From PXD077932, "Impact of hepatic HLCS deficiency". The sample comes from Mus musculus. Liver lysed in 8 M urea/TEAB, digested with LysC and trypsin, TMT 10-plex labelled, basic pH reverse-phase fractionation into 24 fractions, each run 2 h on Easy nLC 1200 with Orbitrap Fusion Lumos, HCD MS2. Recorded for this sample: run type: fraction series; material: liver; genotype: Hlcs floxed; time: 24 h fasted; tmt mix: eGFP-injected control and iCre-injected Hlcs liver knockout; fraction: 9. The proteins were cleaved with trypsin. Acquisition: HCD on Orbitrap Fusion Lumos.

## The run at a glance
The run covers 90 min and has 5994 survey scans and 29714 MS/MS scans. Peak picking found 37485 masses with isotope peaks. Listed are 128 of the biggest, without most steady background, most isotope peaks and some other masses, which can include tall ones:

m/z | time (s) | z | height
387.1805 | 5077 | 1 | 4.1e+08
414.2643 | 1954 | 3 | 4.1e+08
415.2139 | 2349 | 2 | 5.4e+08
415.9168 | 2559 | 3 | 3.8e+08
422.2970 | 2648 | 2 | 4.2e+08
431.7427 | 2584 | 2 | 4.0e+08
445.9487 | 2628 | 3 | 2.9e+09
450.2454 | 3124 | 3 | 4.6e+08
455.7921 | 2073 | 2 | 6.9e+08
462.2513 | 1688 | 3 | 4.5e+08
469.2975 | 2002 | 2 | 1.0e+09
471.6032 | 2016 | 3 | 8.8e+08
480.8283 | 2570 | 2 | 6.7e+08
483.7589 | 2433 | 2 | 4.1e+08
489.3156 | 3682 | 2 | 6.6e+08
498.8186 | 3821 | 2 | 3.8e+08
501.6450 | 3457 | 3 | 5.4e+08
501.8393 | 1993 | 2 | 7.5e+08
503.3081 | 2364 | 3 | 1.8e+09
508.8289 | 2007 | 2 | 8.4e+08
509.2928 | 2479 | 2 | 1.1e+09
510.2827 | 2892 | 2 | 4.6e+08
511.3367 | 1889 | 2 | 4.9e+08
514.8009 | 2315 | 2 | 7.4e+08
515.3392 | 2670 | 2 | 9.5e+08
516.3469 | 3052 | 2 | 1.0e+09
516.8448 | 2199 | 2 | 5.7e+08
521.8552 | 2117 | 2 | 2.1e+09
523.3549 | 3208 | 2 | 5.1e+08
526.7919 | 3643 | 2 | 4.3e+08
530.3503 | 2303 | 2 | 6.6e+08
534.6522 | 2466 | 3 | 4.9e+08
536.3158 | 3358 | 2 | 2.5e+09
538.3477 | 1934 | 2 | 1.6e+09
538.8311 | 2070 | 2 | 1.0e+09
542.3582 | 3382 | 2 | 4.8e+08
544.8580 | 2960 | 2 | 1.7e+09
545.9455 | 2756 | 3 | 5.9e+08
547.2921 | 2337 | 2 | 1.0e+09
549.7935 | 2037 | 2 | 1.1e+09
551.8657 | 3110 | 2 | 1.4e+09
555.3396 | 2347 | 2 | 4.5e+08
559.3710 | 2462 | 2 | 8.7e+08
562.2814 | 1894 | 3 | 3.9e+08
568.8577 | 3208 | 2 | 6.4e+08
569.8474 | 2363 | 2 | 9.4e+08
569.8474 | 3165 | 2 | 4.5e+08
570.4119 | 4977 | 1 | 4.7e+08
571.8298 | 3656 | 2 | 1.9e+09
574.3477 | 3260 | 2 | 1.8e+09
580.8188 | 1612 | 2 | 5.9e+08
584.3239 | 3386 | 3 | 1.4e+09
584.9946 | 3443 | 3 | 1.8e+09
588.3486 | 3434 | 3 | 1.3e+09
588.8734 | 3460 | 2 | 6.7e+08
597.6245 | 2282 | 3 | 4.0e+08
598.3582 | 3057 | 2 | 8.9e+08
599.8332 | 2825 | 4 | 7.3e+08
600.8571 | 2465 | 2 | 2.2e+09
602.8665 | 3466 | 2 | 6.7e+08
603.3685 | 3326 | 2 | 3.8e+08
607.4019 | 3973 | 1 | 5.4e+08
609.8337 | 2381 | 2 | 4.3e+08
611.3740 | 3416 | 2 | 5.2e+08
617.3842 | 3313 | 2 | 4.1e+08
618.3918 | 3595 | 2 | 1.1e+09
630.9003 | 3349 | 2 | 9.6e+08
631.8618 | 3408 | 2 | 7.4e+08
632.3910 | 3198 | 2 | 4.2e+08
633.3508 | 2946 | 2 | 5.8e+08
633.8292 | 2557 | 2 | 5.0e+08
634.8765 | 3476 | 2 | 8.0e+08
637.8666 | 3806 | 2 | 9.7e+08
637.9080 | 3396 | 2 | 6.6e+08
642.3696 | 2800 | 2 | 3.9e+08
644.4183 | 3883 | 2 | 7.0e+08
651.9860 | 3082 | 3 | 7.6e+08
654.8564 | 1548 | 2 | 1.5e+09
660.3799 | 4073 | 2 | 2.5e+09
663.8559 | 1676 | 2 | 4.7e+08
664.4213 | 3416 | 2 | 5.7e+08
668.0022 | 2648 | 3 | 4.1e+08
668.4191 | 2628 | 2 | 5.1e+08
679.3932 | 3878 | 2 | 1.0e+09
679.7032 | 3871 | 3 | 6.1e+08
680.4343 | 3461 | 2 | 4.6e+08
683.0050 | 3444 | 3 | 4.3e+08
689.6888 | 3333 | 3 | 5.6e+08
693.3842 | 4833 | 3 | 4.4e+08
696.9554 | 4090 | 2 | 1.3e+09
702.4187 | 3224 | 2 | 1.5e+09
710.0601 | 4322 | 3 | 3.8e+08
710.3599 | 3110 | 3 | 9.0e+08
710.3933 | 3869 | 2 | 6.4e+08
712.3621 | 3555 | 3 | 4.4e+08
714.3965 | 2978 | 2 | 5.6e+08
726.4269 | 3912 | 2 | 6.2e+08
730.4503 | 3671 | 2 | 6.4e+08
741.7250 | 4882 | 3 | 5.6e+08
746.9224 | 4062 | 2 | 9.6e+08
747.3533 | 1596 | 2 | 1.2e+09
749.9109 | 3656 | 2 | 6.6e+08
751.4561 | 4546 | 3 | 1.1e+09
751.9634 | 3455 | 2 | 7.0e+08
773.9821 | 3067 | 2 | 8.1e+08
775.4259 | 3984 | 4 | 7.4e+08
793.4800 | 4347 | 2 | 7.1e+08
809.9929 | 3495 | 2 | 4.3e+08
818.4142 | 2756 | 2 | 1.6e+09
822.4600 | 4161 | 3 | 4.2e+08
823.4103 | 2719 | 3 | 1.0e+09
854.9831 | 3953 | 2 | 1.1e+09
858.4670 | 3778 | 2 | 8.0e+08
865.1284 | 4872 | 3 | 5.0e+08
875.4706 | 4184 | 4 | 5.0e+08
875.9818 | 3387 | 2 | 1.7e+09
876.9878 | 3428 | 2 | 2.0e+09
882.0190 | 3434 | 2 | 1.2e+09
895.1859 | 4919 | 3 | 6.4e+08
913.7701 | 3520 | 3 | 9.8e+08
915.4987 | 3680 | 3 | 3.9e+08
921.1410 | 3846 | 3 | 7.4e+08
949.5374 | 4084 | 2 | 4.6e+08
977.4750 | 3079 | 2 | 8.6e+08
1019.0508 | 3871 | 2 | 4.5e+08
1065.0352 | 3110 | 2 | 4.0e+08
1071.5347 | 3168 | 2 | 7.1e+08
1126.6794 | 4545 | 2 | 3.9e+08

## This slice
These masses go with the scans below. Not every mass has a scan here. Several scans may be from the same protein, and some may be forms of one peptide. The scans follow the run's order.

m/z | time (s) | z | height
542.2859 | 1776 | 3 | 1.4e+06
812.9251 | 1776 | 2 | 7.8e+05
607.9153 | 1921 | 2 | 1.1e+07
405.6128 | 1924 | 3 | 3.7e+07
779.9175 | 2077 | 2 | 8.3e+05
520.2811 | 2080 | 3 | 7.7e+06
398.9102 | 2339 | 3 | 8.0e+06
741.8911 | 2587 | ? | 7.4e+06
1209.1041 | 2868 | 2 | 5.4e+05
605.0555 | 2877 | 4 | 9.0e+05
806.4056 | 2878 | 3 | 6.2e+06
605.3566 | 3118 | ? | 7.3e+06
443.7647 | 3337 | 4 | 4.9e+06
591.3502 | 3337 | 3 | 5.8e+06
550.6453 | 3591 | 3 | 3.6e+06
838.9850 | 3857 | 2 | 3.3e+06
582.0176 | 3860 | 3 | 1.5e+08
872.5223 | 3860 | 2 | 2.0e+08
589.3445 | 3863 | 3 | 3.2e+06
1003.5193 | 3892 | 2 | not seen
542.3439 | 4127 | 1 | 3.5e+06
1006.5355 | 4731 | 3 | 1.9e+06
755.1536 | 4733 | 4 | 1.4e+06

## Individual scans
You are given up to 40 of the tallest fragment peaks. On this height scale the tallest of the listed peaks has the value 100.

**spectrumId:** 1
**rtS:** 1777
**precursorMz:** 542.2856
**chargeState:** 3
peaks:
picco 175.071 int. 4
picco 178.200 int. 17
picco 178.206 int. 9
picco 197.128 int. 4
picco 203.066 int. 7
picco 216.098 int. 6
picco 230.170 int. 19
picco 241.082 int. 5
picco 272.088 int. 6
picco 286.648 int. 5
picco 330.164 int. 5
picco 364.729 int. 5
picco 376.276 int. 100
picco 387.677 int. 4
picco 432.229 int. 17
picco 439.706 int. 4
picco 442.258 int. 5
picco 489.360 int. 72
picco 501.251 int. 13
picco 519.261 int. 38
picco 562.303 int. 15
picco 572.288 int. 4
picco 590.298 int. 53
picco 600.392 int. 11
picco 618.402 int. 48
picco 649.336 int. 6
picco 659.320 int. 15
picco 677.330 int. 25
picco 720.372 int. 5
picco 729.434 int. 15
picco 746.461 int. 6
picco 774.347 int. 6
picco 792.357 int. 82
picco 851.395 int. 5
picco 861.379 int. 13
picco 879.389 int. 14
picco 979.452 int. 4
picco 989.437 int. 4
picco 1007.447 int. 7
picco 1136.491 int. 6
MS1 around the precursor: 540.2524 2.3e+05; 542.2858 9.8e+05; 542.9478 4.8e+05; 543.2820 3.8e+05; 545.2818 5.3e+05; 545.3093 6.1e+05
Likeliest peptide: (tmt)-SDSASDSQEIK(tmt)
Confidence: 99%
Source protein: Glycylpeptide N-tetradecanoyltransferase 2 (Nmt2, O70311)
Assignments:
| m/z | ion |
|---|---|
| 376.276 | y1+ |
| 792.357 | b6+ |
| 489.360 | y2+ |
| 590.298 | b4+ |
| 618.402 | y3+ |
| 519.261 | b3+ |
| 677.330 | b5+ |
| 230.170 | tag ion |
| 432.229 | b2+ |
| 729.434 | y4-NH3+ |
| 562.303 | a4+ |
| 659.320 | b5-H2O+ |
| 879.389 | b7+ |
| 501.251 | b3-H2O+ |
| 861.379 | b7-H2O+ |
| 600.392 | y3-H2O+ |
| 203.066 | int. DS |
| 1007.447 | b8+ |
| 746.461 | y4+ |
| 216.098 | int. SQ |
| 649.336 | a5+ |
| 1136.491 | b9+ |
| 774.347 | b6-H2O+ |
| 364.729 | y4-H2O++ |
| 851.395 | a7+ |
| 572.288 | b4-H2O+ |
| 989.437 | b8-H2O+ |
| 979.452 | a8+ |
| 175.071 | int. DS-CO |

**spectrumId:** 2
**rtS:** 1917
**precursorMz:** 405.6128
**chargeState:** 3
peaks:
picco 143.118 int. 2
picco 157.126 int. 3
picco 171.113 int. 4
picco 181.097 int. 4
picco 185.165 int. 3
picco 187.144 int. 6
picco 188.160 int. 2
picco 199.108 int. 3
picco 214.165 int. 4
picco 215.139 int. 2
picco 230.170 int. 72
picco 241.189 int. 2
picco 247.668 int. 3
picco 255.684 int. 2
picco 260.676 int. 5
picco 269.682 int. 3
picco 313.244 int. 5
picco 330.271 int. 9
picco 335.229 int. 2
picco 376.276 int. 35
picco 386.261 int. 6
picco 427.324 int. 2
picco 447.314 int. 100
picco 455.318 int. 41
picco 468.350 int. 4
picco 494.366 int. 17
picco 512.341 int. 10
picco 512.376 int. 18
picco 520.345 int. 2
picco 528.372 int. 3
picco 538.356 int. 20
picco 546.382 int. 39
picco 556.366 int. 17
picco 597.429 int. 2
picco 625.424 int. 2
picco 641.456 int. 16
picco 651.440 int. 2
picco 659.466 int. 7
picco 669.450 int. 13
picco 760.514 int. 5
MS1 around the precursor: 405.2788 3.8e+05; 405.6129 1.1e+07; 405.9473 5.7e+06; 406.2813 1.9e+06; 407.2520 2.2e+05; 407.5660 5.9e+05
Likeliest peptide: K(tmt)PTLVAK(tmt)
Confidence: 90%
Source protein: Elongation factor 1-delta (Eef1d, P57776)
Assignments:
| m/z | ion |
|---|---|
| 447.314 | y2+ |
| 230.170 | tag ion |
| 455.318 | b2+ |
| 546.382 | y3+ |
| 376.276 | y1+ |
| 538.356 | b3-H2O+ |
| 556.366 | b3+ |
| 641.456 | y4-H2O+ |
| 669.450 | b4+ |
| 330.271 | a1+ |
| 659.466 | y4+ |
| 187.144 | int. TL-CO |
| 760.514 | y5+ |
| 181.097 | int. PT-H2O |
| 171.113 | int. VA |
| 269.682 | b3-H2O++ |
| 199.108 | int. PT |
| 528.372 | a3+ |
| 651.440 | b4-H2O+ |
| 215.139 | int. TL |
| 143.118 | int. VA-CO |
| 427.324 | a2+ |
| 335.229 | b4++ |

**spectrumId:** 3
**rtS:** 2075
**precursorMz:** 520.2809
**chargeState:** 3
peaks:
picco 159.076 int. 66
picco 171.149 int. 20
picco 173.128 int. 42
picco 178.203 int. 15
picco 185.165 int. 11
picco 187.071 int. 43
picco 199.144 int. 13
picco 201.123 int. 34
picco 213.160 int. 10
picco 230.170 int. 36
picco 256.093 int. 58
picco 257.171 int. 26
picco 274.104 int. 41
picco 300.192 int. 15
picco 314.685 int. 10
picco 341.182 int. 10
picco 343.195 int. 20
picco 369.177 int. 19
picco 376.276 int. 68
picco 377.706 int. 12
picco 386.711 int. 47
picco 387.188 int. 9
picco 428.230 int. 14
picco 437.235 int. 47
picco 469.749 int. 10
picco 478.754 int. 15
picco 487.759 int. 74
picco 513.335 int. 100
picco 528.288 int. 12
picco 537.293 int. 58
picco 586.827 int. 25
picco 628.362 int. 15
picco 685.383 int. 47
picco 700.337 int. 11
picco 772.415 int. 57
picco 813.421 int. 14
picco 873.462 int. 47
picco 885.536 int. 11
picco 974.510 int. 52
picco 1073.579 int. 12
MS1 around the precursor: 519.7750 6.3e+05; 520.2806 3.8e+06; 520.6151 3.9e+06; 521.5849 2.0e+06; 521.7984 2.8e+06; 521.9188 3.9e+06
Likeliest peptide: DASLVVTTSGDHK(tmt)
Confidence: 99%
Source protein: Angio-associated migratory cell protein (Aamp, J3QN89)
Assignments:
| m/z | ion |
|---|---|
| 513.335 | y2+ |
| 487.759 | y7++ |
| 376.276 | y1+ |
| 159.076 | a2+ |
| 256.093 | b3-H2O+ |
| 537.293 | y8++ |
| 772.415 | y5+ |
| 974.510 | y7+ |
| 437.235 | y6++ |
| 386.711 | y5++ |
| 685.383 | y4+ |
| 873.462 | y6+ |
| 187.071 | b2+ |
| 173.128 | int. SL-CO |
| 274.104 | b3+ |
| 230.170 | tag ion |
| 201.123 | int. SL |
| 257.171 | y2++ |
| 586.827 | y9++ |
| 343.195 | y4++ |
| 171.149 | int. VV-CO |
| 369.177 | b4-H2O+ |
| 300.192 | int. SLV |
| 628.362 | y3+ |
| 478.754 | y7-H2O++ |
| 428.230 | y6-H2O++ |
| 199.144 | int. VV |
| 1073.579 | y8+ |
| 377.706 | y5-H2O++ |
| 528.288 | y8-H2O++ |
| 185.165 | int. LV-CO |
| 314.685 | y3++ |
| 213.160 | int. LV |
| 387.188 | b4+ |

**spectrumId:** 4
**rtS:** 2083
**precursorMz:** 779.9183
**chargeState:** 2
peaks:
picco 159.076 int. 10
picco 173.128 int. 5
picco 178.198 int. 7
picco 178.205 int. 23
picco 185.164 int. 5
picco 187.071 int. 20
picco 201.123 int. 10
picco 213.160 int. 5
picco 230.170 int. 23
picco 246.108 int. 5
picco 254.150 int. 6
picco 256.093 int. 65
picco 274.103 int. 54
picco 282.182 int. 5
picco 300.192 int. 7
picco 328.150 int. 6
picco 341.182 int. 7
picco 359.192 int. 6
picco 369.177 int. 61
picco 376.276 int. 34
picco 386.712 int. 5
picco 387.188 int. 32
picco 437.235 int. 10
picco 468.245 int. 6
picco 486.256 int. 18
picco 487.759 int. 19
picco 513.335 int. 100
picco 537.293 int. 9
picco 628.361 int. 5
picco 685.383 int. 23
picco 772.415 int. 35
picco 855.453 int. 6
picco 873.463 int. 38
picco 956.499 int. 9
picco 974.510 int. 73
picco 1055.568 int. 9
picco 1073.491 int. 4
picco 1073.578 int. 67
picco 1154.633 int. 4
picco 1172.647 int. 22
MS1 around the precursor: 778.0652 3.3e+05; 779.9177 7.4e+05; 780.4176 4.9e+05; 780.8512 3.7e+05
Same neutral mass as scan 3, in a different charge state and at about the same time. Shared peaks include that scan's y4+, y5+, y6+, y6++, y7+, y7++, y8+ and y8++.
Likeliest peptide: DASLVVTTSGDHK(tmt)
Confidence: 99%
Source protein: Angio-associated migratory cell protein (Aamp, J3QN89)
Assignments:
| m/z | ion |
|---|---|
| 513.335 | y2+ |
| 974.510 | y7+ |
| 1073.578 | y8+ |
| 256.093 | b3-H2O+ |
| 369.177 | b4-H2O+ |
| 274.103 | b3+ |
| 873.463 | y6+ |
| 772.415 | y5+ |
| 376.276 | y1+ |
| 387.188 | b4+ |
| 230.170 | tag ion |
| 685.383 | y4+ |
| 1172.647 | y9+ |
| 187.071 | b2+ |
| 487.759 | y7++ |
| 486.256 | b5+ |
| 159.076 | a2+ |
| 437.235 | y6++ |
| 201.123 | int. SL |
| 1055.568 | y8-H2O+ |
| 956.499 | y7-H2O+ |
| 537.293 | y8++ |
| 300.192 | int. SLV |
| 855.453 | y6-H2O+ |
| 468.245 | b5-H2O+ |
| 359.192 | a4+ |
| 213.160 | int. LV |
| 173.128 | int. SL-CO |
| 185.164 | int. LV-CO |
| 246.108 | a3+ |
| 628.361 | y3+ |
| 282.182 | int. SLV-H2O |
| 1154.633 | y9-H2O+ |

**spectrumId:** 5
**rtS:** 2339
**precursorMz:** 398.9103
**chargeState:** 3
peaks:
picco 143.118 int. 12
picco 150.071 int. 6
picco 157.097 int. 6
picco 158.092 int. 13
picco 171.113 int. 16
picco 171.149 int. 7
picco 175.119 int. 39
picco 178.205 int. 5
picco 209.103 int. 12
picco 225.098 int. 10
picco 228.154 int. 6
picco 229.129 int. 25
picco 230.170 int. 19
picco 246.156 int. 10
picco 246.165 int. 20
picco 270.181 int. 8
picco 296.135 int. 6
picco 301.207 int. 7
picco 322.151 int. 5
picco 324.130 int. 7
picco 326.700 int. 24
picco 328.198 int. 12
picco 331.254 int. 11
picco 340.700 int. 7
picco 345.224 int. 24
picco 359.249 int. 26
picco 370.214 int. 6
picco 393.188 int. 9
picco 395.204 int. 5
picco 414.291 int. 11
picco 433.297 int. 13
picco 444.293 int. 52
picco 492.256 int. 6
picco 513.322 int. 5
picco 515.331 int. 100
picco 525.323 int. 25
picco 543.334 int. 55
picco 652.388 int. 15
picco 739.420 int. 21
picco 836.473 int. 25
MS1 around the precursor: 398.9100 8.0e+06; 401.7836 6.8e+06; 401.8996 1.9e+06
Likeliest peptide: no reliable match

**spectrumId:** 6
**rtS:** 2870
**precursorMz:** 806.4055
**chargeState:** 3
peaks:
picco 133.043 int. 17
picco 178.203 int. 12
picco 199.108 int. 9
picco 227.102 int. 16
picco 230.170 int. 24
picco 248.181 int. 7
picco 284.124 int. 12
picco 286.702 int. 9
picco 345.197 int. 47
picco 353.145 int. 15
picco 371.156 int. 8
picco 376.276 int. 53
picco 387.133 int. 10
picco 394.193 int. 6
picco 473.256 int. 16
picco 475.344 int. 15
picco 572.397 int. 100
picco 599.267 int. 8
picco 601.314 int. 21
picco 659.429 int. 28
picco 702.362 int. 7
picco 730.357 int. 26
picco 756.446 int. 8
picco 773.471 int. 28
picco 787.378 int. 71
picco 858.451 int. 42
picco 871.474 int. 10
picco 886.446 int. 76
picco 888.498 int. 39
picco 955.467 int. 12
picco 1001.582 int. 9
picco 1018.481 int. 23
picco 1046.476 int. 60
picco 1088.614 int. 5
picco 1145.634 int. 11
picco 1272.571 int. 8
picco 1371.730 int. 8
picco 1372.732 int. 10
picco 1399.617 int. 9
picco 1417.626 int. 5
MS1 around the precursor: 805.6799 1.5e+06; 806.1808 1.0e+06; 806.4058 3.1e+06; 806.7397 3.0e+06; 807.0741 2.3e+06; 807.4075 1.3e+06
Likeliest peptide: (tmt)-N(deam)QQEGVC(cam)PEGSIDNSPVK(tmt)
Confidence: 98%
Source protein: Serotransferrin (Tf, Q921I1)
Assignments:
| m/z | ion |
|---|---|
| 572.397 | y3+ |
| 886.446 | b6+ |
| 787.378 | b5+ |
| 1046.476 | b7+ |
| 376.276 | y1+ |
| 345.197 | b1+ |
| 858.451 | a6+ |
| 888.498 | y6+ |
| 659.429 | y4+ |
| 773.471 | y5+ |
| 730.357 | b4+ |
| 230.170 | tag ion |
| 1018.481 | a7+ |
| 601.314 | b3+ |
| 133.043 | C(cam) immonium |
| 473.256 | b2+ |
| 227.102 | int. PE |
| 475.344 | y2+ |
| 284.124 | int. PEG |
| 1145.634 | y9+ |
| 387.133 | int. C(cam)PE |
| 1372.732 | y11+ iso1 |
| 871.474 | y6-NH3+ |
| 1001.582 | y7+ |
| 199.108 | int. PE-CO |
| 286.702 | y3++ |
| 371.156 | int. PEGS |
| 599.267 | int. PEGSID |
| 1272.571 | b9+ |
| 1371.730 | y11+ |
| 756.446 | y5-NH3+ |
| 702.362 | a4+ |
| 1088.614 | y8+ |

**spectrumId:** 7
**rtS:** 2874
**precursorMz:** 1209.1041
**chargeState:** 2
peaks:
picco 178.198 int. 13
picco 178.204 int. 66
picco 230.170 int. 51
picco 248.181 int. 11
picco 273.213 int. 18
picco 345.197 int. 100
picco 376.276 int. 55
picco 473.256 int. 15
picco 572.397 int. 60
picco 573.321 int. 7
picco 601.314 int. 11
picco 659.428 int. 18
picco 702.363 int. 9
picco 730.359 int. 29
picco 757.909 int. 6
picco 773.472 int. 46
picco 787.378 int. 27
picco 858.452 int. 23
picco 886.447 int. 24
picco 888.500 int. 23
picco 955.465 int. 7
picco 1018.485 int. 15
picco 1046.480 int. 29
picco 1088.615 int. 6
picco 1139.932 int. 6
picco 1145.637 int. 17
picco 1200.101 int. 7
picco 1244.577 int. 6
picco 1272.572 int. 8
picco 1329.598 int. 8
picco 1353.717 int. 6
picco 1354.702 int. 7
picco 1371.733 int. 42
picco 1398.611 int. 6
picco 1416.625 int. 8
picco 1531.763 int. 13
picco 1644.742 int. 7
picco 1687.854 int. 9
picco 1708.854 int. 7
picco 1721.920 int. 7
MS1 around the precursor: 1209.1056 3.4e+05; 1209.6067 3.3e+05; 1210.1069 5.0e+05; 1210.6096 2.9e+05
Same neutral mass as scan 6, at another charge and at about the same time. Recurring here: that scan's y1+, y3+, y4+, y5+, y6+, y8+, y9+ and y11+.
Likeliest peptide: (tmt)-N(deam)QQEGVC(cam)PEGSIDNSPVK(tmt)
Confidence: 99%
Source protein: Serotransferrin (Tf, Q921I1)
Assignments:
| m/z | ion |
|---|---|
| 345.197 | b1+ |
| 572.397 | y3+ |
| 376.276 | y1+ |
| 230.170 | tag ion |
| 773.472 | y5+ |
| 1371.733 | y11+ |
| 730.359 | b4+ |
| 1046.480 | b7+ |
| 787.378 | b5+ |
| 886.447 | b6+ |
| 888.500 | y6+ |
| 858.452 | a6+ |
| 659.428 | y4+ |
| 1145.637 | y9+ |
| 473.256 | b2+ |
| 1018.485 | a7+ |
| 1531.763 | y12+ |
| 601.314 | b3+ |
| 702.363 | a4+ |
| 1687.854 | y14+ |
| 1329.598 | b10+ |
| 1272.572 | b9+ |
| 1416.625 | b11+ |
| 1644.742 | b13+ |
| 573.321 | y9++ |
| 1200.101 | parent-H2O++ |
| 1354.702 | y11-NH3+ |
| 1244.577 | a9+ |
| 1353.717 | y11-H2O+ |
| 1398.611 | b11-H2O+ |
| 1088.615 | y8+ |

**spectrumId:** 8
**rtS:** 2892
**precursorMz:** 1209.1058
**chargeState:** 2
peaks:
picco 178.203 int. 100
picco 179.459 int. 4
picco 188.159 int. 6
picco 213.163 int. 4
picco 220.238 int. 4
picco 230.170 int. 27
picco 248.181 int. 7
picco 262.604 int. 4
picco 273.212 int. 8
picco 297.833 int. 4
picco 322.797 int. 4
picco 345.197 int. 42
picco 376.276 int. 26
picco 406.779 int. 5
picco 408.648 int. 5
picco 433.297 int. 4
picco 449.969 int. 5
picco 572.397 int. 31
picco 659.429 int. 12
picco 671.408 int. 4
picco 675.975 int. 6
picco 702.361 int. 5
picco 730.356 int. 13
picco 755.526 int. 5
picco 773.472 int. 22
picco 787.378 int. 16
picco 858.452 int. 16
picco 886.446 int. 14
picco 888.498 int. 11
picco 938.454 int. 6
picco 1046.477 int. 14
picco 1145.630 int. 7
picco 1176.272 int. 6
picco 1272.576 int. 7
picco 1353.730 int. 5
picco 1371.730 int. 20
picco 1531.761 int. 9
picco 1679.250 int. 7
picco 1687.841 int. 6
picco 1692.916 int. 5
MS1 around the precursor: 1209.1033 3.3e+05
The same neutral mass as scan 6, at another charge and at about the same time. Shared peaks include scan 6's b9+, y1+, y3+, y4+, y5+, y6+, y9+ and y11+.
Likeliest peptide: (tmt)-N(deam)QQEGVC(cam)PEGSIDNSPVK(tmt)
Confidence: 98%
Source protein: Serotransferrin (Tf, Q921I1)
Assignments:
| m/z | ion |
|---|---|
| 345.197 | b1+ |
| 572.397 | y3+ |
| 230.170 | tag ion |
| 376.276 | y1+ |
| 773.472 | y5+ |
| 1371.730 | y11+ |
| 858.452 | a6+ |
| 787.378 | b5+ |
| 1046.477 | b7+ |
| 886.446 | b6+ |
| 730.356 | b4+ |
| 659.429 | y4+ |
| 888.498 | y6+ |
| 1531.761 | y12+ |
| 1145.630 | y9+ |
| 1272.576 | b9+ |
| 1687.841 | y14+ |
| 1353.730 | y11-H2O+ |
| 702.361 | a4+ |

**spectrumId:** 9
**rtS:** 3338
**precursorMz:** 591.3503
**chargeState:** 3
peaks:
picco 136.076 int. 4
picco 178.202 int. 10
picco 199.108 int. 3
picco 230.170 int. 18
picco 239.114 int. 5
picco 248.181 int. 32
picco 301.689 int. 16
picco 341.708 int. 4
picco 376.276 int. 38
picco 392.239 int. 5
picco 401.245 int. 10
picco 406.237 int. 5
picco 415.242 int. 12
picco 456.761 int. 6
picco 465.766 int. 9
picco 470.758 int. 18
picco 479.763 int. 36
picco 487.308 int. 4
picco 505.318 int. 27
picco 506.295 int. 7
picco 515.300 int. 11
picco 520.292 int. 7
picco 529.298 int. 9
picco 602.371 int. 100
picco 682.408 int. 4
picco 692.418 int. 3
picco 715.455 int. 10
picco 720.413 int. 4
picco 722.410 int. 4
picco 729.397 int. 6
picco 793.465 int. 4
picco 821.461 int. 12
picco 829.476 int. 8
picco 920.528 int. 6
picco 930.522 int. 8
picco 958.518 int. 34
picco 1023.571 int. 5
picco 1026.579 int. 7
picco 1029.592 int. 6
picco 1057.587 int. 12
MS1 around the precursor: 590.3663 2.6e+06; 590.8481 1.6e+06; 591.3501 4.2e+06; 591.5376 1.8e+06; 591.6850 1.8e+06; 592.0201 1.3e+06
Likeliest peptide: (tmt)-HTTIFEVLPEK(tmt)
Confidence: 99%
Source protein: Serotransferrin (Tf, Q921I1)
Assignments:
| m/z | ion |
|---|---|
| 602.371 | y3+ |
| 376.276 | y1+ |
| 479.763 | b6++ |
| 958.518 | b6+ |
| 505.318 | y2+ |
| 470.758 | b6-H2O++ |
| 230.170 | tag ion |
| 301.689 | y3++ |
| 1057.587 | b7+ |
| 415.242 | b5++ |
| 715.455 | y4+ |
| 529.298 | b7++ |
| 930.522 | a6+ |
| 829.476 | b5+ |
| 520.292 | b7-H2O++ |
| 1029.592 | a7+ |
| 406.237 | b5-H2O++ |
| 487.308 | y2-H2O+ |
| 682.408 | b4+ |
| 341.708 | b4++ |

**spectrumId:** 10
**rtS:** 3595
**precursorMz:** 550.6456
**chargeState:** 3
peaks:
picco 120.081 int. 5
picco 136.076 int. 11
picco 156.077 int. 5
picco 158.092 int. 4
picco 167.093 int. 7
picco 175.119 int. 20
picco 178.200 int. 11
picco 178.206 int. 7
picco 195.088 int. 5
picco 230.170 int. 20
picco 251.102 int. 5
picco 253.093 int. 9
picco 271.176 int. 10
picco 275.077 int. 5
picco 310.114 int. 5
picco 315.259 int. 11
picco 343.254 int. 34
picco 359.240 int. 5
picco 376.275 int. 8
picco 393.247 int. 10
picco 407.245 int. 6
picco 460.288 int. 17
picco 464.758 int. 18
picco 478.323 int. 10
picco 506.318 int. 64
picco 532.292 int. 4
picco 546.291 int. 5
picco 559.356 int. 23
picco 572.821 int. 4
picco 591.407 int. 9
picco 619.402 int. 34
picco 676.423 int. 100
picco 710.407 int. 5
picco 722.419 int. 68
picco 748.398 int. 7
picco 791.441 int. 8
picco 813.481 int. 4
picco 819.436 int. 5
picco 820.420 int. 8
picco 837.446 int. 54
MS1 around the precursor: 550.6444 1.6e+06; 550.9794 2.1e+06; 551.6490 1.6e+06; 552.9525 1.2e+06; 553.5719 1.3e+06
Likeliest peptide: (tmt)-LYLGHN(deam)YVTAIR
Confidence: 99%
Source protein: Serotransferrin (Tf, Q921I1)
Assignments:
| m/z | ion |
|---|---|
| 676.423 | b4+ |
| 722.419 | y6+ |
| 506.318 | b2+ |
| 837.446 | y7+ |
| 619.402 | b3+ |
| 343.254 | b1+ |
| 559.356 | y5+ |
| 230.170 | tag ion |
| 175.119 | y1+ |
| 464.758 | b6++ |
| 460.288 | y4+ |
| 136.076 | Y immonium |
| 315.259 | a1+ |
| 478.323 | a2+ |
| 271.176 | y2-NH3+ |
| 591.407 | a3+ |
| 253.093 | int. HN(deam) |
| 820.420 | y7-NH3+ |
| 167.093 | int. GH-CO |
| 407.245 | b5++ |
| 195.088 | int. GH |
| 310.114 | int. GHN(deam) |
| 819.436 | y7-H2O+ |
| 546.291 | b7++ |
| 359.240 | y3+ |
| 813.481 | b5+ |
| 158.092 | y1-NH3+ |

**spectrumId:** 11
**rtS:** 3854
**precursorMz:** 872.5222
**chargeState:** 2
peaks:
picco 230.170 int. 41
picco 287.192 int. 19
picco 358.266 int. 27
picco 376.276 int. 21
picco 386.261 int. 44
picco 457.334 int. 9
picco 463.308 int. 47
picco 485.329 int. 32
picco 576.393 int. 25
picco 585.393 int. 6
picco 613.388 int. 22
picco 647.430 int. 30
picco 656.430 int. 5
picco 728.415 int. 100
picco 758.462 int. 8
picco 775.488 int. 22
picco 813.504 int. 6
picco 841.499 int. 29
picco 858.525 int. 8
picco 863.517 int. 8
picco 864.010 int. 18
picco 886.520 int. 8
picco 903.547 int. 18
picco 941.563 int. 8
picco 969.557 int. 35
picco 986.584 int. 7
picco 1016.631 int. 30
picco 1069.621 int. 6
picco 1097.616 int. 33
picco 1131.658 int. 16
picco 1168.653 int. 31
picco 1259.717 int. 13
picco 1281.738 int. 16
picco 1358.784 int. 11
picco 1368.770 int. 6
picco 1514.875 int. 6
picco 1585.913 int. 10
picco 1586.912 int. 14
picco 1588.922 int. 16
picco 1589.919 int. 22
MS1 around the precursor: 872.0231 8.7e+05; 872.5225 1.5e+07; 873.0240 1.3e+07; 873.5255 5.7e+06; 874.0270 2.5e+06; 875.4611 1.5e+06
Likeliest peptide: (tmt)-GVVQDLQQAISK(tmt)
Confidence: 99%
Source protein: Elongation factor 1-delta (Eef1d, P57776)
Assignments:
| m/z | ion |
|---|---|
| 728.415 | b5+ |
| 463.308 | y2+ |
| 386.261 | b2+ |
| 230.170 | tag ion |
| 969.557 | b7+ |
| 1097.616 | b8+ |
| 485.329 | b3+ |
| 1168.653 | b9+ |
| 647.430 | y4+ |
| 1016.631 | y7+ |
| 841.499 | b6+ |
| 358.266 | a2+ |
| 576.393 | y3+ |
| 775.488 | y5+ |
| 613.388 | b4+ |
| 376.276 | y1+ |
| 287.192 | b1+ |
| 903.547 | y6+ |
| 864.010 | parent-NH3++ |
| 1281.738 | b10+ |
| 1131.658 | y8+ |
| 1259.717 | y9+ |
| 1358.784 | y10+ |
| 457.334 | a3+ |
| 863.517 | parent-H2O++ |
| 758.462 | y5-NH3+ |
| 886.520 | y6-NH3+ |
| 941.563 | a7+ |
| 1069.621 | a8+ |
| 1368.770 | b11+ |
| 585.393 | a4+ |
| 813.504 | a6+ |

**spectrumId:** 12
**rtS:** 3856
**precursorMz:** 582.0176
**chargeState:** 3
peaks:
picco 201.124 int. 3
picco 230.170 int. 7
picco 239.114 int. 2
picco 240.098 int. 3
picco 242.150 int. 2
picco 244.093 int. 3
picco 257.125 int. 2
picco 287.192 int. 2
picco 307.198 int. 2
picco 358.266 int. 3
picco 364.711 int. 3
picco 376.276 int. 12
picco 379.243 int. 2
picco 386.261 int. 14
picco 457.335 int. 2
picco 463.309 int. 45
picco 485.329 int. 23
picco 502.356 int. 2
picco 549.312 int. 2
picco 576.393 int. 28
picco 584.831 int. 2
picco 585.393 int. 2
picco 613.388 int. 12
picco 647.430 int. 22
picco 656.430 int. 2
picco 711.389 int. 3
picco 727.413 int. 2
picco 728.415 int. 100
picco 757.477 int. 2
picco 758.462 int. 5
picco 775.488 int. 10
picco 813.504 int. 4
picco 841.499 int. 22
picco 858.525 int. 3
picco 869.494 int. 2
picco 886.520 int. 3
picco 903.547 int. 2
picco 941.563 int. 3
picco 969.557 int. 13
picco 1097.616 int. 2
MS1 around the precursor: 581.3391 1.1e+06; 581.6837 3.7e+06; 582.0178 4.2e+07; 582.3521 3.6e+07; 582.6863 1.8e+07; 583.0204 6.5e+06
Same neutral mass as scan 11, at another charge and at about the same time. Recurring here: scan 11's b7+, b8+, y1+, y2+, y3+, y4+, y5+ and y6+.
Likeliest peptide: (tmt)-GVVQDLQQAISK(tmt)
Confidence: 99%
Source protein: Elongation factor 1-delta (Eef1d, P57776)
Assignments:
| m/z | ion |
|---|---|
| 728.415 | b5+ |
| 463.309 | y2+ |
| 576.393 | y3+ |
| 485.329 | b3+ |
| 841.499 | b6+ |
| 647.430 | y4+ |
| 386.261 | b2+ |
| 969.557 | b7+ |
| 613.388 | b4+ |
| 376.276 | y1+ |
| 775.488 | y5+ |
| 230.170 | tag ion |
| 758.462 | y5-NH3+ |
| 813.504 | a6+ |
| 711.389 | b5-NH3+ |
| 244.093 | int. QD |
| 358.266 | a2+ |
| 201.124 | int. IS |
| 886.520 | y6-NH3+ |
| 941.563 | a7+ |
| 257.125 | int. QQ |
| 903.547 | y6+ |
| 242.150 | int. LQ |
| 457.335 | a3+ |
| 287.192 | b1+ |
| 757.477 | y5-H2O+ |
| 379.243 | y5-H2O++ |
| 1097.616 | b8+ |
| 585.393 | a4+ |

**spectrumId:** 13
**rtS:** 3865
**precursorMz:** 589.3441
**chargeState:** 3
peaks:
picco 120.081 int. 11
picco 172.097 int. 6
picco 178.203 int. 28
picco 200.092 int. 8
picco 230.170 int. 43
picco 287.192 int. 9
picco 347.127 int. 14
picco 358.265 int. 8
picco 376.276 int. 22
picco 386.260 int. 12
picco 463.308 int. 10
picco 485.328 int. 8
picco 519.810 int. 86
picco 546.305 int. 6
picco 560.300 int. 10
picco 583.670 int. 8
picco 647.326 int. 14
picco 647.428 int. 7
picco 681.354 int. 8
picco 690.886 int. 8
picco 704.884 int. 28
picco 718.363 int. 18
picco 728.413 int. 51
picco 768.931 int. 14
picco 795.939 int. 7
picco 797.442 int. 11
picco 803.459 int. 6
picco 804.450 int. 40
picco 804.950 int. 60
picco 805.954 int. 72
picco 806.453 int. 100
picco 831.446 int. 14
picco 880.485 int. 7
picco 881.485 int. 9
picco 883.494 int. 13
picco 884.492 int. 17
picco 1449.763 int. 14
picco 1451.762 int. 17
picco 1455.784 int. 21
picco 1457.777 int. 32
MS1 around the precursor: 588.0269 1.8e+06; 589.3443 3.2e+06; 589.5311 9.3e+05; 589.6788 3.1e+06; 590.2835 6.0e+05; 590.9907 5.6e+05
Likeliest peptide: none found

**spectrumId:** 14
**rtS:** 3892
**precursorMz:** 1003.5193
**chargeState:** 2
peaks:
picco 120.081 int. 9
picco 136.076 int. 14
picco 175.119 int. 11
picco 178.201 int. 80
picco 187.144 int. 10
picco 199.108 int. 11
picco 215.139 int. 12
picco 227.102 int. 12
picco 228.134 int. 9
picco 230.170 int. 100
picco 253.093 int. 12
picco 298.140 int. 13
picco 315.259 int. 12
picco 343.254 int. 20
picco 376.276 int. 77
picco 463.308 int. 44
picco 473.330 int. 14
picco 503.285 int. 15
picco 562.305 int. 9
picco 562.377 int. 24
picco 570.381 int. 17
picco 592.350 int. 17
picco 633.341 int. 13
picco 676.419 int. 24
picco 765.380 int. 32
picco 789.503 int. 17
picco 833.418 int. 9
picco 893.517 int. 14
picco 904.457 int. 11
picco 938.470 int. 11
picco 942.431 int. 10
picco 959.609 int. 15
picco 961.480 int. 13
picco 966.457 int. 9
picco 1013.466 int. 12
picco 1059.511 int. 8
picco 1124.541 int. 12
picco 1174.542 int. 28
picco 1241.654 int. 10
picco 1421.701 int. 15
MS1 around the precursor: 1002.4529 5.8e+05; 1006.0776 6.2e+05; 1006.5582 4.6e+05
Likeliest peptide: (tmt)-LC(cam)FDNSFSTISEK(tmt)
Confidence: 98%
Source protein: Transmembrane emp24 domain-containing protein 1 (Tmed1, Q3V009)
Assignments:
| m/z | ion |
|---|---|
| 230.170 | tag ion |
| 376.276 | y1+ |
| 765.380 | b4+ |
| 343.254 | b1+ |
| 592.350 | y3+ |
| 503.285 | b2+ |
| 893.517 | y6+ |
| 315.259 | a1+ |
| 1241.654 | y9+ |
| 120.081 | F immonium |
| 966.457 | b6+ |

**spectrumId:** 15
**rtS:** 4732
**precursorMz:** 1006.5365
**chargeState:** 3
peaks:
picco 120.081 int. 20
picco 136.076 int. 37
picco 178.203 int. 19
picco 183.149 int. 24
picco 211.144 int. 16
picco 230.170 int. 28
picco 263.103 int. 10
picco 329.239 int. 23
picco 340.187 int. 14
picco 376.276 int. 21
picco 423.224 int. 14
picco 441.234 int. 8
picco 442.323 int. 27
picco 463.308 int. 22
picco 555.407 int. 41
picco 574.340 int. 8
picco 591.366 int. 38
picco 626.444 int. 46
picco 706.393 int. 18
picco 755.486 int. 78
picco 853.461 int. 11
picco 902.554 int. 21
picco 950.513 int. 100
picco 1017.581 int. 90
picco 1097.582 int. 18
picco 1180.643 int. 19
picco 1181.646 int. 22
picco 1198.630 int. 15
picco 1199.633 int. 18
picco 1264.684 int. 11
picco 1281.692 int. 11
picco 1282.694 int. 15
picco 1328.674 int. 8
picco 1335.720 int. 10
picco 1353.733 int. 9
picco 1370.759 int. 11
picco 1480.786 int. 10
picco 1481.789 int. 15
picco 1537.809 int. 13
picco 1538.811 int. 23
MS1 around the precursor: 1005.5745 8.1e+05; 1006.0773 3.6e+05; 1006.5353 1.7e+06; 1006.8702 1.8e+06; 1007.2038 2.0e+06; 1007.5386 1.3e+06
Likeliest peptide: (tmt)-VILAEFDYTAQPLETFPFDQSK(tmt)
Confidence: 99%
Source protein: Sulfide:quinone oxidoreductase, mitochondrial (Sqor, Q9R112)
Assignments:
| m/z | ion |
|---|---|
| 950.513 | y6+ |
| 1017.581 | b7+ |
| 755.486 | b5+ |
| 626.444 | b4+ |
| 555.407 | b3+ |
| 591.366 | y3+ |
| 136.076 | Y immonium |
| 230.170 | tag ion |
| 442.323 | b2+ |
| 183.149 | int. PL-CO |
| 329.239 | b1+ |
| 1538.811 | y11+ iso1 |
| 463.308 | y2+ |
| 1181.646 | b8+ iso1 |
| 902.554 | b6+ |
| 376.276 | y1+ |
| 120.081 | F immonium |
| 1180.643 | b8+ |
| 1199.633 | y8+ iso1 |
| 1097.582 | y7+ |
| 706.393 | y4+ |
| 211.144 | int. PL |
| 1282.694 | b9+ iso1 |
| 1198.630 | y8+ |
| 1481.789 | b11+ iso1 |
| 340.187 | int. PLE |
| 1537.809 | y11+ |
| 853.461 | y5+ |
| 1281.692 | b9+ |
| 1480.786 | b11+ |
| 263.103 | int. FD |
| 574.340 | y3-NH3+ |
| 441.234 | int. PLET |

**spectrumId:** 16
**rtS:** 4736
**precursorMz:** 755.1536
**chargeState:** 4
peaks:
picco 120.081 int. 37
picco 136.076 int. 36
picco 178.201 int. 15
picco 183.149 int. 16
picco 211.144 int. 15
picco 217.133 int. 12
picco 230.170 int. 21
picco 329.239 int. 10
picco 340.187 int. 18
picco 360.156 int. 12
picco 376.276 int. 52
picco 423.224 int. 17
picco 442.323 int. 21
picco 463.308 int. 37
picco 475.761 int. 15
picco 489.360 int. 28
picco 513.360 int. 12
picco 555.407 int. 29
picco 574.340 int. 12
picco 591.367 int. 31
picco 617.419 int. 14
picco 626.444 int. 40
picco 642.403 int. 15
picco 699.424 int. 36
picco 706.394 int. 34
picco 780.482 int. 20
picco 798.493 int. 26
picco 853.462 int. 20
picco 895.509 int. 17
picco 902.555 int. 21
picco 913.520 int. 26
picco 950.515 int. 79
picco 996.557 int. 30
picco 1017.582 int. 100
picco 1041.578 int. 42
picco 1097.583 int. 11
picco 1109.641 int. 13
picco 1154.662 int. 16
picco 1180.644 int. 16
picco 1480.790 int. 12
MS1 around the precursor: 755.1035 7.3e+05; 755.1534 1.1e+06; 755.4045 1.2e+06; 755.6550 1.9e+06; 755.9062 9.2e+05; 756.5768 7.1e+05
Same neutral mass as scan 15, in a different charge state and at about the same time. Recurring here: scan 15's b11+, y1+, y2+, y3+, y4+, y5+, y6+ and y7+.
Likeliest peptide: (tmt)-VILAEFDYTAQPLETFPFDQSK(tmt)
Confidence: 99%
Source protein: Sulfide:quinone oxidoreductase, mitochondrial (Sqor, Q9R112)
Assignments:
| m/z | ion |
|---|---|
| 1017.582 | b7+ |
| 950.515 | y6+ |
| 376.276 | y1+ |
| 626.444 | b4+ |
| 120.081 | F immonium |
| 463.308 | y2+ |
| 136.076 | Y immonium |
| 706.394 | y4+ |
| 591.367 | y3+ |
| 555.407 | b3+ |
| 442.323 | b2+ |
| 902.555 | b6+ |
| 230.170 | tag ion |
| 853.462 | y5+ |
| 340.187 | int. PLE |
| 183.149 | int. PL-CO |
| 1180.644 | b8+ |
| 211.144 | int. PL |
| 475.761 | y6++ |
| 1480.790 | b11+ |
| 574.340 | y3-NH3+ |
| 360.156 | int. PFD |
| 1097.583 | y7+ |
| 329.239 | b1+ |
Likely interfering peptide: (tmt)-ALVEGVDQLLTDYQIK(tmt), 3+, precursor 755.10. Ions: y2+ 489.360, b3+ 513.360, y3+ 617.419, b4+ 642.403, b5+ 699.424, y4+ 780.482, b6+ 798.493, y5+ 895.509, b7+ 913.520, y6+ 996.557, b8+ 1041.578, y7+ 1109.641, b9+ 1154.662

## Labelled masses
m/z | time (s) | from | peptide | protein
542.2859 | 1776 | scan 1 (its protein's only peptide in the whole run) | (tmt)-SDSASDSQEIK(tmt) | Nmt2 (rests on one peptide)
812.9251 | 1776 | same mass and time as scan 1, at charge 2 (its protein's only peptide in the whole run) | (tmt)-SDSASDSQEIK(tmt) | Nmt2 (rests on one peptide)
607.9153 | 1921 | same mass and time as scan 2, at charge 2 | K(tmt)PTLVAK(tmt) | Eef1d
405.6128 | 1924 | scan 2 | K(tmt)PTLVAK(tmt) | Eef1d
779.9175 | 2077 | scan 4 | DASLVVTTSGDHK(tmt) | Aamp
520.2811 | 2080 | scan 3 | DASLVVTTSGDHK(tmt) | Aamp
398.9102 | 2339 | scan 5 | no label | -
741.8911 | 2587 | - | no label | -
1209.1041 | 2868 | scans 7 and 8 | (tmt)-N(deam)QQEGVC(cam)PEGSIDNSPVK(tmt) | Tf
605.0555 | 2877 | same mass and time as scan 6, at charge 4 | (tmt)-N(deam)QQEGVC(cam)PEGSIDNSPVK(tmt) | Tf
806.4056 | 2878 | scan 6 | (tmt)-N(deam)QQEGVC(cam)PEGSIDNSPVK(tmt) | Tf
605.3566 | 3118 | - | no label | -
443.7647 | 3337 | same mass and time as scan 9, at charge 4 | (tmt)-HTTIFEVLPEK(tmt) | Tf
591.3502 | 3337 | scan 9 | (tmt)-HTTIFEVLPEK(tmt) | Tf
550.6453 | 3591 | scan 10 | (tmt)-LYLGHN(deam)YVTAIR | Tf
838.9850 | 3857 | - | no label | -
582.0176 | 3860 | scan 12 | (tmt)-GVVQDLQQAISK(tmt) | Eef1d
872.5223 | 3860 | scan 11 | (tmt)-GVVQDLQQAISK(tmt) | Eef1d
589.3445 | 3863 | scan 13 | no label | -
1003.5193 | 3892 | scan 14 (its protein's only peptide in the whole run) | (tmt)-LC(cam)FDNSFSTISEK(tmt) | Tmed1 (rests on one peptide)
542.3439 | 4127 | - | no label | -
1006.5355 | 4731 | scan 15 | (tmt)-VILAEFDYTAQPLETFPFDQSK(tmt) | Sqor
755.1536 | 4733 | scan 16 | (tmt)-VILAEFDYTAQPLETFPFDQSK(tmt) | Sqor

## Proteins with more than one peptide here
- Scans 2, 11 and 12: 2 peptides of Elongation factor 1-delta (Eef1d, P57776). These scans cover residues 96-107 and 189-195 of its 281 residues.
- Scans 6, 7, 8, 9 and 10: 3 peptides of Serotransferrin (Tf, Q921I1). These scans cover residues 226-236 and 332-361 of its 697 residues.